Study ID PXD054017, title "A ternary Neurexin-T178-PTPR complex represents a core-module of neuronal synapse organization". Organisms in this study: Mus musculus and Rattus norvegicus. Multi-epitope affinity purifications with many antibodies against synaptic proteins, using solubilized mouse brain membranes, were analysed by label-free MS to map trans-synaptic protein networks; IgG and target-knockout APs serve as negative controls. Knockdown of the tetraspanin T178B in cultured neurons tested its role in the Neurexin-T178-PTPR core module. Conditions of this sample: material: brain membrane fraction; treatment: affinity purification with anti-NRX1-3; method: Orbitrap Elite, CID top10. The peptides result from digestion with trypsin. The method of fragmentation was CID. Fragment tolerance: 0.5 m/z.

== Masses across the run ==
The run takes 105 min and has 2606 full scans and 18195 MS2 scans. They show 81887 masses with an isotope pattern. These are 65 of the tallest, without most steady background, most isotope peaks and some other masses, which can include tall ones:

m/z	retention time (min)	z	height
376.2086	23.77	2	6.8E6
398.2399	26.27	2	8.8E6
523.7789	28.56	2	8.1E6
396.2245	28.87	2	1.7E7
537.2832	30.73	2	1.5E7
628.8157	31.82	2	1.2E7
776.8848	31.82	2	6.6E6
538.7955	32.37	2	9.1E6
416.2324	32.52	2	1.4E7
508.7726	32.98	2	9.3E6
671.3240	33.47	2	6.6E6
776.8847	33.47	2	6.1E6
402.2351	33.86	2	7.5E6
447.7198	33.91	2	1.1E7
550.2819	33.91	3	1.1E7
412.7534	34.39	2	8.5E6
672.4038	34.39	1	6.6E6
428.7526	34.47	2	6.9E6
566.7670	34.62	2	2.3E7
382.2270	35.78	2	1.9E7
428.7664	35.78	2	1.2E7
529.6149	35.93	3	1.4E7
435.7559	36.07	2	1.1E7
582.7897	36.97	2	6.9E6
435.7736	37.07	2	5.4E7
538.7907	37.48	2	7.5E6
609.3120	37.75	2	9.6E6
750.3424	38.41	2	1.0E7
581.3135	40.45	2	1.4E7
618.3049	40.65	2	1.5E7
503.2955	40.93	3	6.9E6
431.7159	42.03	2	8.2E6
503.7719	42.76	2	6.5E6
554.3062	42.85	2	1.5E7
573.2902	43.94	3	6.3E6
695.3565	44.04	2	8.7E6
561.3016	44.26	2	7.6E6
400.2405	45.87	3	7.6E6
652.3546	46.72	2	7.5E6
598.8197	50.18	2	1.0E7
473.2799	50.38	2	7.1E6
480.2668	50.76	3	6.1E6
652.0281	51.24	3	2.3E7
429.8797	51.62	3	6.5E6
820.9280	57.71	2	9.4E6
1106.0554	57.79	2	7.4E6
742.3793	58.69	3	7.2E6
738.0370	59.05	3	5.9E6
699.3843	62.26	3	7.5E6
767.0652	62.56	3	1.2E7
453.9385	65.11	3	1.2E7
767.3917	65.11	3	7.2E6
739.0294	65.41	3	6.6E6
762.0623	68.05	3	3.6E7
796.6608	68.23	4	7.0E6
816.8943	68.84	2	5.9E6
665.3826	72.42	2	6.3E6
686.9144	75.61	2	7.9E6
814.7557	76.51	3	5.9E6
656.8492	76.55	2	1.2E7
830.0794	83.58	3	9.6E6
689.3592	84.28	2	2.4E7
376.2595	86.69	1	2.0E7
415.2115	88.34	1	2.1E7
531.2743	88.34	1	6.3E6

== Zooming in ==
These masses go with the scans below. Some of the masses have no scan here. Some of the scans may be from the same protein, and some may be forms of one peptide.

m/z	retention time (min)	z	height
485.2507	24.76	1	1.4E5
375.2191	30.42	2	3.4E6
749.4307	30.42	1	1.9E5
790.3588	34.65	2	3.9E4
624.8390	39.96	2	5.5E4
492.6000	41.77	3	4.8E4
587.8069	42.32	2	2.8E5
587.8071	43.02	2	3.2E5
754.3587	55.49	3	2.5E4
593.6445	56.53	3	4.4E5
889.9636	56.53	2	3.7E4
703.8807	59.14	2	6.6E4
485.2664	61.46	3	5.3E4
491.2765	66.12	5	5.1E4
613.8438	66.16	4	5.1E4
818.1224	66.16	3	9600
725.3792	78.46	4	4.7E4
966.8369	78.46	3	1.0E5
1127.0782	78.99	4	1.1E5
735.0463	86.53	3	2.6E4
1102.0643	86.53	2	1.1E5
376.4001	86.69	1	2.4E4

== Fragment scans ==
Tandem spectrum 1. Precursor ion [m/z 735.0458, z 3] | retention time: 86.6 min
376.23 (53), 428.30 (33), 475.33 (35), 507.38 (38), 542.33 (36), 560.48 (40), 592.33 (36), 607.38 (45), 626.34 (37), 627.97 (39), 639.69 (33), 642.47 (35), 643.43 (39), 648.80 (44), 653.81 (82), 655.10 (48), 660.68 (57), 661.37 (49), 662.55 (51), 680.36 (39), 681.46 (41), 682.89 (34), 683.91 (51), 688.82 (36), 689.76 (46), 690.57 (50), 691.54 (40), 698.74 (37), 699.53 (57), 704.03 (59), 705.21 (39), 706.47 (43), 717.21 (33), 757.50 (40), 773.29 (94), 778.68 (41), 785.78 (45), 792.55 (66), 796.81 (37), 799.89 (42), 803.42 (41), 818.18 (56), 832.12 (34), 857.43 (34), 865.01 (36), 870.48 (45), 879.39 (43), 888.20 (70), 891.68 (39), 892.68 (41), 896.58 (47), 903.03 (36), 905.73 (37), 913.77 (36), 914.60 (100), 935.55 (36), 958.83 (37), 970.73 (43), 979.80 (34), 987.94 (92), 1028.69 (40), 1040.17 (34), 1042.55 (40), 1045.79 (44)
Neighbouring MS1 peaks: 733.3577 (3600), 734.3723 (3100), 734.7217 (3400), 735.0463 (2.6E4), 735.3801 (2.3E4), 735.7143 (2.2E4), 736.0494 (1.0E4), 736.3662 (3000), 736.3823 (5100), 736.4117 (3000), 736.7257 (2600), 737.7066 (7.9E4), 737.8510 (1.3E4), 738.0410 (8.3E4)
First choice: GNLLGGWQYSTFSGFLVFPL
Posterior probability: 0.90
From: Cerebellin-4 (Cbln4, Q8BME9)
Marked peaks:
376.23  y3
475.33  y4
706.47  b13++
792.55  y7
865.01  b16++
879.39  y8
914.60  b17++
987.94  b18++

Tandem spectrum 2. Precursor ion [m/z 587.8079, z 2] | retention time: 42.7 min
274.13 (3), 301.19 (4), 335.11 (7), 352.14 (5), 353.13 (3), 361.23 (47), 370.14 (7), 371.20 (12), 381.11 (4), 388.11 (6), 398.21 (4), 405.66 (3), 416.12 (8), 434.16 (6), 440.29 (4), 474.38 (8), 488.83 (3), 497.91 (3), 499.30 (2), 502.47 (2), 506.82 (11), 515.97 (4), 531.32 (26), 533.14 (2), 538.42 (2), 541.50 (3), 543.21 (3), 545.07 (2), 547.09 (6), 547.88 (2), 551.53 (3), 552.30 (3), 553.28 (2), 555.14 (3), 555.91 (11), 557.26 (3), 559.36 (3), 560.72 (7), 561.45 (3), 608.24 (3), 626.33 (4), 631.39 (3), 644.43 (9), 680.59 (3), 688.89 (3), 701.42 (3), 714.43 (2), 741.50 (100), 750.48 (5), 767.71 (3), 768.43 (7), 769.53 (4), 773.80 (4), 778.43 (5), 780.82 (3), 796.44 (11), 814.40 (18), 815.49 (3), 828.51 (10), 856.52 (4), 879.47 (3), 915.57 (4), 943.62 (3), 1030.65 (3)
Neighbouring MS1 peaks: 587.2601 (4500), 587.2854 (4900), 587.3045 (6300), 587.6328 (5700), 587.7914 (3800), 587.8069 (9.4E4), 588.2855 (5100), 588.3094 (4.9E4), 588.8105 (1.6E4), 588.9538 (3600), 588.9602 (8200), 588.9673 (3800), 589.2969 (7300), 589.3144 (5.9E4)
First choice: GSSSS(+27.99)PLGISVR
Posterior probability: 0.60
Could also be: GSS(+27.99)SSPLGISVR (0.15); GSSS(+27.99)SPLGISVR (0.10)
From: Cerebellin-4 (Cbln4, Q8BME9)
Marked peaks under the best match:
274.13  y2
301.19  b4-H2O
361.23  y3
371.20  y7++
416.12  b5-H2O
434.16  b5
474.38  y4
506.82  y10-H2O++
531.32  y5
644.43  y6
701.42  b8
741.50  y7
796.44  b9-H2O
814.40  b9
815.49  b9 iso1
856.52  y8
943.62  y9
1030.65  y10

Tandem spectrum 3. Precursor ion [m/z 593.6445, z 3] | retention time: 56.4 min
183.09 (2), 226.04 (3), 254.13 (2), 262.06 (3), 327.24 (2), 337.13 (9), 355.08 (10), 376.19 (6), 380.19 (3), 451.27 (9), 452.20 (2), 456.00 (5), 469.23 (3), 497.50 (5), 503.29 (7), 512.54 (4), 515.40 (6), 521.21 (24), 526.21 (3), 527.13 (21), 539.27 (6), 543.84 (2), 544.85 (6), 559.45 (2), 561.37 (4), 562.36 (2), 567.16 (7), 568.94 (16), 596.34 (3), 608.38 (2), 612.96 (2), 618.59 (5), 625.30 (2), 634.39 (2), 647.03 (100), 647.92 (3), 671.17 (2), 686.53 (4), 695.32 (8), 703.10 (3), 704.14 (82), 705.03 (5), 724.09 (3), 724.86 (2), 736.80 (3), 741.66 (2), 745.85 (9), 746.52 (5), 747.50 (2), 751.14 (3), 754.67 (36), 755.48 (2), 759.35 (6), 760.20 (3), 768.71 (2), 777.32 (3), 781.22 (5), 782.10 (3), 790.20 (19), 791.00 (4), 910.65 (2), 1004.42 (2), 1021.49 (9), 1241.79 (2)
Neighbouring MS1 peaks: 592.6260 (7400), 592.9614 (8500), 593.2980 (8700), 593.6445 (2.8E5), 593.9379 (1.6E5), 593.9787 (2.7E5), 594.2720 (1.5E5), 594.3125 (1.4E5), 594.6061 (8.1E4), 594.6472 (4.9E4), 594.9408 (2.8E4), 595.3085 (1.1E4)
First choice: EAATNGVLLYLDKEDK
Posterior probability: 0.99
From: Cerebellin-4 (Cbln4, Q8BME9)
Marked peaks:
262.06  y2
355.08  b4-H2O
469.23  b5-H2O
512.54  y8++
521.21  y14-H2O+++
526.21  b6-H2O
527.13  b6-NH3 or y14+++
568.94  y9++
618.59  y10++
634.39  y5
647.03  y11++
704.14  y12++
745.85  y13-NH3++ or y13-H2O++
754.67  y13++
759.35  b14++
790.20  y14++

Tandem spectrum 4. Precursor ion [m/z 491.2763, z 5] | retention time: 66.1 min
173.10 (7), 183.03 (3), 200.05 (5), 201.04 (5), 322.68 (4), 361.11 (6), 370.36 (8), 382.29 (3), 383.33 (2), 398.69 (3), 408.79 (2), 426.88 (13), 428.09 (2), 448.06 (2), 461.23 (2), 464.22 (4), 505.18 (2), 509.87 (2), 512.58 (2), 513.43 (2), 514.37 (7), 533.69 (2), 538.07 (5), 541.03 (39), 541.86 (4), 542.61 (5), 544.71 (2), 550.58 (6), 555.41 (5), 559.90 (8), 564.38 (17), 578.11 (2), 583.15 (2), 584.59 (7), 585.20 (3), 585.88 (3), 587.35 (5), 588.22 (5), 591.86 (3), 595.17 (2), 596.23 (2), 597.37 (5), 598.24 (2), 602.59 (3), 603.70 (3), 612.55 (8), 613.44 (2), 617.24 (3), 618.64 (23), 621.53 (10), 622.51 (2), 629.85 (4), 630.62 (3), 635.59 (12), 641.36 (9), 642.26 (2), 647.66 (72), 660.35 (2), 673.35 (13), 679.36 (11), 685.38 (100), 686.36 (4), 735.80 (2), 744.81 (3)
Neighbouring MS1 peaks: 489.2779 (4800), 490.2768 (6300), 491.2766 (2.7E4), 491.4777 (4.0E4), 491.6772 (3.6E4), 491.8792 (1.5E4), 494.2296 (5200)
First choice: AQSLLSTDREASIDILHSIVKR
Posterior probability: 0.95
From: 26S proteasome non-ATPase regulatory subunit 11 (Psmd11, Q8BG32)
Marked peaks:
200.05  b2
370.36  y6++
426.88  y7++
541.03  y9++
618.64  y16+++
621.53  b12-H2O++
641.36  y11++ or y17-H2O+++
647.66  y17+++
673.35  a7
685.38  y18+++

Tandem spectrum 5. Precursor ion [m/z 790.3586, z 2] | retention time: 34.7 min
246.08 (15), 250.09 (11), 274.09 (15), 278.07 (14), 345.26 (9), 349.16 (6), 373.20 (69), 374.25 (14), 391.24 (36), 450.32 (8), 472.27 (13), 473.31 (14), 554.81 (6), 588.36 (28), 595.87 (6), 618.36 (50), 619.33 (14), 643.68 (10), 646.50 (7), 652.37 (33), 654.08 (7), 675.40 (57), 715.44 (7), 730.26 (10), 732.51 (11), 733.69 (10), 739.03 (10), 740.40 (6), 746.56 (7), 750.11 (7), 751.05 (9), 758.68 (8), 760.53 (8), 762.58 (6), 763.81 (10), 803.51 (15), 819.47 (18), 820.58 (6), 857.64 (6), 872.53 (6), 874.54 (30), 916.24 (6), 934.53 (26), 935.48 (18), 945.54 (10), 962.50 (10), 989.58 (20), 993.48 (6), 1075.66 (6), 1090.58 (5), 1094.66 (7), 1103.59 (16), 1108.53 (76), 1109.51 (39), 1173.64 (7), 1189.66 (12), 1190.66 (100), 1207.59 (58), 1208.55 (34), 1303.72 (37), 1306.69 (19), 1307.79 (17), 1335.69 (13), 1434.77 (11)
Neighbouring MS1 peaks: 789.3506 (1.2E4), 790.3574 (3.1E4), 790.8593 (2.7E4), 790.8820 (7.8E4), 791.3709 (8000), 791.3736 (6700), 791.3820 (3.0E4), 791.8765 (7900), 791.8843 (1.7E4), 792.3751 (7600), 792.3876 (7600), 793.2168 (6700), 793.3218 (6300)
First choice: C(+57.02)LVVC(+71.04)DSNPATDSK
Posterior probability: 0.90
From: Cerebellin-4 (Cbln4, Q8BME9)
Marked peaks:
246.08  a2
274.09  b2
345.26  a3
349.16  y3
373.20  b3
374.25  b3 iso1
450.32  y4
472.27  b4
554.81  y10++
618.36  y6
619.33  y6 iso1
646.50  b5
654.08  y12++
715.44  y7-NH3
732.51  y7
819.47  y8
820.58  y8 iso1
934.53  y9
935.48  y9 iso1
945.54  b8-NH3
962.50  b8
1090.58  y10-H2O
1108.53  y10
1109.51  y10 iso1
1189.66  y11-H2O
1207.59  y11
1208.55  y11 iso1
1306.69  y12
1307.79  y12 iso1

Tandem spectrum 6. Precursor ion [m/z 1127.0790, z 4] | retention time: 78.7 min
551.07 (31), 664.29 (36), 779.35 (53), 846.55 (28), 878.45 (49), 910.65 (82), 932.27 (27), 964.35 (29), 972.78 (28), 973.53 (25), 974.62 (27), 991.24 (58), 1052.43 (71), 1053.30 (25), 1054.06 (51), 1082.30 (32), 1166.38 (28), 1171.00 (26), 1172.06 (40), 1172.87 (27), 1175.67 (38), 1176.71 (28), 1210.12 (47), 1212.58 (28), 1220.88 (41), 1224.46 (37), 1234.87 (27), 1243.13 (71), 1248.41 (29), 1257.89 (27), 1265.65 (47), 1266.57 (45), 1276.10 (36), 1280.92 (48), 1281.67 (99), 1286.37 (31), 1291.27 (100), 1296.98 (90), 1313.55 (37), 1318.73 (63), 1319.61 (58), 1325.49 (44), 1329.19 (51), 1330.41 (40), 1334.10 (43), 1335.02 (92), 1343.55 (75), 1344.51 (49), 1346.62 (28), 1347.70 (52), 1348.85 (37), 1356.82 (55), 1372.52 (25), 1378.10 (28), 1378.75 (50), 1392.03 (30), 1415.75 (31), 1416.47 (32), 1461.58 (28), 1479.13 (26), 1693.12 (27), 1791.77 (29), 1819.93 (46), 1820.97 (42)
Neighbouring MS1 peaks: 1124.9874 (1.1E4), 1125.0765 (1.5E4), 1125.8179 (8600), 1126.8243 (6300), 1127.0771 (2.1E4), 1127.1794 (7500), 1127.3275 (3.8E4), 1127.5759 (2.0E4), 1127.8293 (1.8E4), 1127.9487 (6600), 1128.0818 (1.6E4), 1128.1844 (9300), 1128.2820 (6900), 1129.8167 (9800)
First choice: no reliable match

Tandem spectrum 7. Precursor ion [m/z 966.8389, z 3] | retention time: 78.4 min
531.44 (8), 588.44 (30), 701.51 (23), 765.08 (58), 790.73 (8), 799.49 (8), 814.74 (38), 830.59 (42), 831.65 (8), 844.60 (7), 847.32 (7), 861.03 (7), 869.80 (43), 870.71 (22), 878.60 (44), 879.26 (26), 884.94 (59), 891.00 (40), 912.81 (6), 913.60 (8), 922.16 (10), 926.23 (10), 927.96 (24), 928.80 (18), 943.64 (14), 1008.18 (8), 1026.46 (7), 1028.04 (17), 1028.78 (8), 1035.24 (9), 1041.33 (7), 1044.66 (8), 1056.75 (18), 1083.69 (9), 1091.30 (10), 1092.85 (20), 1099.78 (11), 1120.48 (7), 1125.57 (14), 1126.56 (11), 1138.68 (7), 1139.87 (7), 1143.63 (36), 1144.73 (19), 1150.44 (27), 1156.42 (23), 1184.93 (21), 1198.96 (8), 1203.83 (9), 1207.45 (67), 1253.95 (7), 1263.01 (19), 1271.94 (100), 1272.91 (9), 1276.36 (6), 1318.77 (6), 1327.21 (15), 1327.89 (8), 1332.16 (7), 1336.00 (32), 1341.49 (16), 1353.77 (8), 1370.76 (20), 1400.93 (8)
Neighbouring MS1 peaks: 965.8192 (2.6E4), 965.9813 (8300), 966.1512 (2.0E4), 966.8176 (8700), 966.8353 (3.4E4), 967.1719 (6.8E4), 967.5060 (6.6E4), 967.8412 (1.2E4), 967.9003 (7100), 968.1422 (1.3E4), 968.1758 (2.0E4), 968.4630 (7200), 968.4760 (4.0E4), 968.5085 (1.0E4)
First choice: DIQENDEEAVQVKEQSILELGSLLAK
Posterior probability: 0.99
From: 26S proteasome non-ATPase regulatory subunit 11 (Psmd11, Q8BG32)
Marked peaks:
531.44  y5
588.44  y6
701.51  y7
765.08  y14++
814.74  y15++ or b14++
830.59  y8
831.65  y8 iso1
844.60  b7
878.60  y16++ or b15++
891.00  y24+++
922.16  b16++
927.96  y17++
943.64  y9
1028.04  y19++
1035.24  b18++
1044.66  b9
1056.75  y10
1083.69  y20-H2O++
1092.85  y20++
1099.78  b19++
1125.57  b10-H2O
1126.56  b10-H2O iso1
1143.63  y11 or b10
1150.44  y21++
1156.42  b20++
1184.93  b21++
1207.45  y22++
1253.95  y12-H2O
1271.94  y12 or y23++
1336.00  y24++
1341.49  b24++
1353.77  b12-NH3
1370.76  b12
1400.93  y13

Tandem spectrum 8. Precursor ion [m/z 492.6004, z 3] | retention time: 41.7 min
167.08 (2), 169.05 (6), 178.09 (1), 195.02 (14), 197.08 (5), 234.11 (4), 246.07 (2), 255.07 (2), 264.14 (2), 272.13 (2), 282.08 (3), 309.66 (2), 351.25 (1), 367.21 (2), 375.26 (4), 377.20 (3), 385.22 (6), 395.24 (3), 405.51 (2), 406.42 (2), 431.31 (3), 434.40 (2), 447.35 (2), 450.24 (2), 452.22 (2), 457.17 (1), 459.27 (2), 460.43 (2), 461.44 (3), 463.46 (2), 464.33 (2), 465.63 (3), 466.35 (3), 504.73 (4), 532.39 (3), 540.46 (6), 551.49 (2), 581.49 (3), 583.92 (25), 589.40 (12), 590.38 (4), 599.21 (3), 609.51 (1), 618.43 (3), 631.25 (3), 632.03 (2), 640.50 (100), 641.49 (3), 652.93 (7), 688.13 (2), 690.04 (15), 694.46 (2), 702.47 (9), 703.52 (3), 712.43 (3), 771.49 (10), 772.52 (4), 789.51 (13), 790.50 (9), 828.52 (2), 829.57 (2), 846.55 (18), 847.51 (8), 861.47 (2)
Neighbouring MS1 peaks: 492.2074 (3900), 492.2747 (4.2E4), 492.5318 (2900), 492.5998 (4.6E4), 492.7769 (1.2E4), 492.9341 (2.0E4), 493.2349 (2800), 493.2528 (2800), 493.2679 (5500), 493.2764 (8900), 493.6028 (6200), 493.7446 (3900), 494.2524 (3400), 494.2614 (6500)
First choice: PVISAFAGDKDVTR
Posterior probability: 0.99
From: Cerebellin-4 (Cbln4, Q8BME9)
Marked peaks:
197.08  b2
375.26  y3
431.31  y8++
504.73  y9++
540.46  y10++
583.92  y11++
618.43  y5
640.50  y12++
690.04  y13++

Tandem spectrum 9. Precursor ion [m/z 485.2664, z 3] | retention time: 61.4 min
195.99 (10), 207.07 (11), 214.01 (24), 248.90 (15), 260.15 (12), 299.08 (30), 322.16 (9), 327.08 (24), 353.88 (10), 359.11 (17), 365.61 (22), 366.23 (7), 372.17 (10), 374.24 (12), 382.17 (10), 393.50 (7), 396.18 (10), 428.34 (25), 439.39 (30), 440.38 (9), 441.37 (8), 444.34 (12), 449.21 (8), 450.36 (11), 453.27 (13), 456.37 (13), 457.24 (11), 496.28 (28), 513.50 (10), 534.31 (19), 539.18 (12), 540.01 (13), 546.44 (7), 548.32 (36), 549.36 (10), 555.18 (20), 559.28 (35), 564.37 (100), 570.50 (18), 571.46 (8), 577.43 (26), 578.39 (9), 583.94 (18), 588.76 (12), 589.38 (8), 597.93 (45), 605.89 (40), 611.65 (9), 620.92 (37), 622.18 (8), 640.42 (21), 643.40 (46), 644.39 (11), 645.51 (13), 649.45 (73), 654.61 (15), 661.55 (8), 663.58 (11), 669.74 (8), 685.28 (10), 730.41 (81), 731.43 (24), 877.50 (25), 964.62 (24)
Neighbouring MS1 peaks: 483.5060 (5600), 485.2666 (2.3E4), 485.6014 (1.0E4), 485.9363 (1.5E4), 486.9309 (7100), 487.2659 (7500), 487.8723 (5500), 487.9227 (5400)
First choice: (+27.99)-KGIYSFSFHVIK
Posterior probability: 0.80
Could also be: K(+27.99)GIYSFSFHVIK (0.10)
From: Cerebellin-4 (Cbln4, Q8BME9)
Marked peaks under the best match:
214.01  b2
248.90  y4++
260.15  y2
299.08  a3
327.08  b3
359.11  y3
365.61  y6++
439.39  y7++
496.28  y4
548.32  b9++
559.28  b5-H2O
564.37  y9++
577.43  b5
578.39  b5 iso1
597.93  b10++
620.92  y10++
643.40  y5
644.39  y5 iso1
649.45  y11++
654.61  b11++
730.41  y6
731.43  y6 iso1
877.50  y7
964.62  y8

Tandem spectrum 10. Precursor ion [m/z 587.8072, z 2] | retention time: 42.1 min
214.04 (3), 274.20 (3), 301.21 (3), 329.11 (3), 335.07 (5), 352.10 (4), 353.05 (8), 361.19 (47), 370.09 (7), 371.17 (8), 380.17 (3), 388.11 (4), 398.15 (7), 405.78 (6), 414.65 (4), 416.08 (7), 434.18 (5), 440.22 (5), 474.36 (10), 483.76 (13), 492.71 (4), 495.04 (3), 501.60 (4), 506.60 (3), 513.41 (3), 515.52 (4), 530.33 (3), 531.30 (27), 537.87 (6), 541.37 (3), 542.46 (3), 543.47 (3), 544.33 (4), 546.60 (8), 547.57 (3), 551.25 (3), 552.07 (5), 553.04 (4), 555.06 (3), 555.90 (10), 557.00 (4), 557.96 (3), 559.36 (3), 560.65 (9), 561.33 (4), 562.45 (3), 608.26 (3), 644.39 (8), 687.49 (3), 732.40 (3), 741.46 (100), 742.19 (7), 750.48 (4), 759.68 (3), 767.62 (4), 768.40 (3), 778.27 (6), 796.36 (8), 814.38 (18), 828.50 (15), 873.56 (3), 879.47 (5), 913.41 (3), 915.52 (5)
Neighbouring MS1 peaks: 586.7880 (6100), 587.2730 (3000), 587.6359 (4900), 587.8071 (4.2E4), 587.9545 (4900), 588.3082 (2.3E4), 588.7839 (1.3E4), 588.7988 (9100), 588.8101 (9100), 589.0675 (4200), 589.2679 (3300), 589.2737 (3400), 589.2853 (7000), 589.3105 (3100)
First choice: GS(+27.99)SSSPLGISVR
Posterior probability: 0.30
Could also be: GSS(+27.99)SSPLGISVR (0.25); (+27.99)-GSSSSPLGISVR (0.25); GSSS(+27.99)SPLGISVR (0.10)
From: Cerebellin-4 (Cbln4, Q8BME9)
Marked peaks under the best match:
274.20  y2
329.11  b4-H2O
361.19  y3
371.17  y7++
416.08  b5-H2O
434.18  b5
474.36  y4
531.30  y5
741.46  y7
796.36  b9-H2O
814.38  b9
828.50  y8
915.52  y9

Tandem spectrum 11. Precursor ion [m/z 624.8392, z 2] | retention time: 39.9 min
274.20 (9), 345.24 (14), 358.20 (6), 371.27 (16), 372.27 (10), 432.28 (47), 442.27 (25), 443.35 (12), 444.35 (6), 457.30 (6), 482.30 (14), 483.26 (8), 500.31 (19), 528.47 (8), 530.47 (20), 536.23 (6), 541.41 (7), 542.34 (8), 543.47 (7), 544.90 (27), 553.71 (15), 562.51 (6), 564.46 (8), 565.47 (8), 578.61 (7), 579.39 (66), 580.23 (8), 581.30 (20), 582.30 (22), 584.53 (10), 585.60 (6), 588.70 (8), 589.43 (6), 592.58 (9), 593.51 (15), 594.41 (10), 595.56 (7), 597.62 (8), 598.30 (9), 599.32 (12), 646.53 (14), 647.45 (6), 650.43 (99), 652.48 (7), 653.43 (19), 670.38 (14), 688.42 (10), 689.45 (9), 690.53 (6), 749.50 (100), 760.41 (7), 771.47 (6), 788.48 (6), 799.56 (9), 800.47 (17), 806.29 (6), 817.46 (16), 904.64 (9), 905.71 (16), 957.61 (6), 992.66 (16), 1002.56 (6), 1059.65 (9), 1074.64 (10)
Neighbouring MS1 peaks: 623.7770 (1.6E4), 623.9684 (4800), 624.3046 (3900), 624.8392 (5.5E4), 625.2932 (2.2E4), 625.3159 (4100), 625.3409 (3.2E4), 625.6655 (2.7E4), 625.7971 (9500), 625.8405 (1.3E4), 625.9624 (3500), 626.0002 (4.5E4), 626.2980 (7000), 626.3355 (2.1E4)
First choice: AANSK(+27.99)VAFSAVR
Posterior probability: 0.90
From: Cerebellin-4 (Cbln4, Q8BME9)
Marked peaks:
274.20  y2
345.24  y3
432.28  y4
482.30  b5-H2O
500.31  b5
579.39  y5
580.23  y5 iso1
581.30  b6-H2O
582.30  b6-NH3
589.43  y11++
599.32  b6
650.43  y6
652.48  b7-H2O
653.43  b7-NH3
670.38  b7
749.50  y7
799.56  b8-H2O
800.47  b8-NH3
817.46  b8
904.64  b9
905.71  y8
957.61  b10-H2O
992.66  y9
1074.64  b11

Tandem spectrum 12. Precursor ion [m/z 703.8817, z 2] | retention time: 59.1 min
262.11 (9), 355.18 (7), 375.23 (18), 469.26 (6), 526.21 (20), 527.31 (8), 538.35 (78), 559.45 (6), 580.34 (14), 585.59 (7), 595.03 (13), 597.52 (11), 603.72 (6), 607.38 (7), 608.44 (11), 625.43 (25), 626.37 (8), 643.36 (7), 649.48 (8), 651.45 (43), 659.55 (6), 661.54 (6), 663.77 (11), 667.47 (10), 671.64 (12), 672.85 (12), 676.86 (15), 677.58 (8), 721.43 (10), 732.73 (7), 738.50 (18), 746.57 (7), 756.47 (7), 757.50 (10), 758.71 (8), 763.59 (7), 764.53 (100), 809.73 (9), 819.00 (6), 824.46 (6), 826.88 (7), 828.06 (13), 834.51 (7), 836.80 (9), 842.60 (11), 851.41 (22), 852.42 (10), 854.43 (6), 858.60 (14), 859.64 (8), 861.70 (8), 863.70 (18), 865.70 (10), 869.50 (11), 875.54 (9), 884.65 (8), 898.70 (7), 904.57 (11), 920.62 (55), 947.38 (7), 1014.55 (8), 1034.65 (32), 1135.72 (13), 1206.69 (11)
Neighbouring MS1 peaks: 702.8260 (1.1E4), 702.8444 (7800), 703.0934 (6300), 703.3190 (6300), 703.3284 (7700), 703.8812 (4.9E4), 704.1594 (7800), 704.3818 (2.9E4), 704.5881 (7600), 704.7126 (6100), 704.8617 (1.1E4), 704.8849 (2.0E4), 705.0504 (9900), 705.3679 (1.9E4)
First choice: EAATNGVLLYLDK
Posterior probability: 0.99
From: Cerebellin-4 (Cbln4, Q8BME9)
Marked peaks:
262.11  y2
355.18  b4-H2O
375.23  y3
469.26  b5-H2O
526.21  b6-H2O
538.35  y4
559.45  y10-H2O++
595.03  y11-H2O++
625.43  b7-H2O
643.36  b7
651.45  y5
738.50  b8-H2O
746.57  y6-H2O
756.47  b8
764.53  y6
863.70  y7
869.50  b9
920.62  y8
1014.55  b10-H2O
1034.65  y9
1135.72  y10
1206.69  y11

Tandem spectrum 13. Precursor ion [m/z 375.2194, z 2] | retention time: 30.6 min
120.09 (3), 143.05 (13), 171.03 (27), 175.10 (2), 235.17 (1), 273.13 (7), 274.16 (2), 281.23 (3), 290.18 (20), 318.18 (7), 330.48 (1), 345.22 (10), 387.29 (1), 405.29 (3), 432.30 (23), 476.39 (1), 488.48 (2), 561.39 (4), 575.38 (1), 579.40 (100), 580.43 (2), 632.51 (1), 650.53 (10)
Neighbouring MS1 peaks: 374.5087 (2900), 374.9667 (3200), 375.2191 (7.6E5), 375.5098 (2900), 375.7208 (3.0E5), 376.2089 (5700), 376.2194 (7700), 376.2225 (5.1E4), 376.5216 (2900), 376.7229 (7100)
Against scan 11, the neutral mass is about 499.24 Da lighter. The peaks in common include that scan's y3, y4, y5 and y6. Moved by the same mass: that scan's b7 to 171.03 (b2 here), b8 to 318.18 (b3 here), b9 to 405.29 (b4 here), b11 to 575.38 (b6 here).
First choice: VAFSAVR
Posterior probability: 0.98
From: Cerebellin-4 (Cbln4, Q8BME9)
Marked peaks:
120.09  F immonium
143.05  a2
171.03  b2
281.23  y5-H2O++
290.18  a3
318.18  b3
345.22  y3
387.29  b4-H2O
405.29  b4
432.30  y4
561.39  y5-H2O
575.38  b6
579.40  y5
580.43  y5 iso1
650.53  y6

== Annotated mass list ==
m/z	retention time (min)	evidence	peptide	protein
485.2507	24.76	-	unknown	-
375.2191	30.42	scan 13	VAFSAVR	Cbln4
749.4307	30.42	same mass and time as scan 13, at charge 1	VAFSAVR	Cbln4
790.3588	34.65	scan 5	C(+57.02)LVVC(+71.04)DSNPATDSK	Cbln4
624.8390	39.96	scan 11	AANSK(+27.99)VAFSAVR	Cbln4
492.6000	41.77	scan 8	PVISAFAGDKDVTR	Cbln4
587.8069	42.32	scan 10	GS(+27.99)SSSPLGISVR (site uncertain)	Cbln4
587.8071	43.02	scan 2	GSSSS(+27.99)PLGISVR (site uncertain)	Cbln4
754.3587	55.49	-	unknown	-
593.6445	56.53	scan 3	EAATNGVLLYLDKEDK	Cbln4
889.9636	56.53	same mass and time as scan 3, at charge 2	EAATNGVLLYLDKEDK	Cbln4
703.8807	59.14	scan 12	EAATNGVLLYLDK	Cbln4
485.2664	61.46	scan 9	(+27.99)-KGIYSFSFHVIK (site uncertain)	Cbln4
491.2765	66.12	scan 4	AQSLLSTDREASIDILHSIVKR	Psmd11
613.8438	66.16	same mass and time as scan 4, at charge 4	AQSLLSTDREASIDILHSIVKR	Psmd11
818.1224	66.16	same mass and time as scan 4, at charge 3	AQSLLSTDREASIDILHSIVKR	Psmd11
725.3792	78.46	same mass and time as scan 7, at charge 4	DIQENDEEAVQVKEQSILELGSLLAK	Psmd11
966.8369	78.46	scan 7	DIQENDEEAVQVKEQSILELGSLLAK	Psmd11
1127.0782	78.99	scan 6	unknown	-
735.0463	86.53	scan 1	GNLLGGWQYSTFSGFLVFPL	Cbln4
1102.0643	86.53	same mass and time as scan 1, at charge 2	GNLLGGWQYSTFSGFLVFPL	Cbln4
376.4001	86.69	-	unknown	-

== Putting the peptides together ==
- Scans 1, 2, 3, 5, 8, 9, 10, 11, 12 and 13: 9 peptides of Cerebellin-4 (Cbln4, Q8BME9). These scans cover residues 37-74, 114-125, 142-171 and 179-198 of its 198 residues.
- Scans 4 and 7: 2 peptides of 26S proteasome non-ATPase regulatory subunit 11 (Psmd11, Q8BG32). These scans cover residues 12-59 of its 422 residues.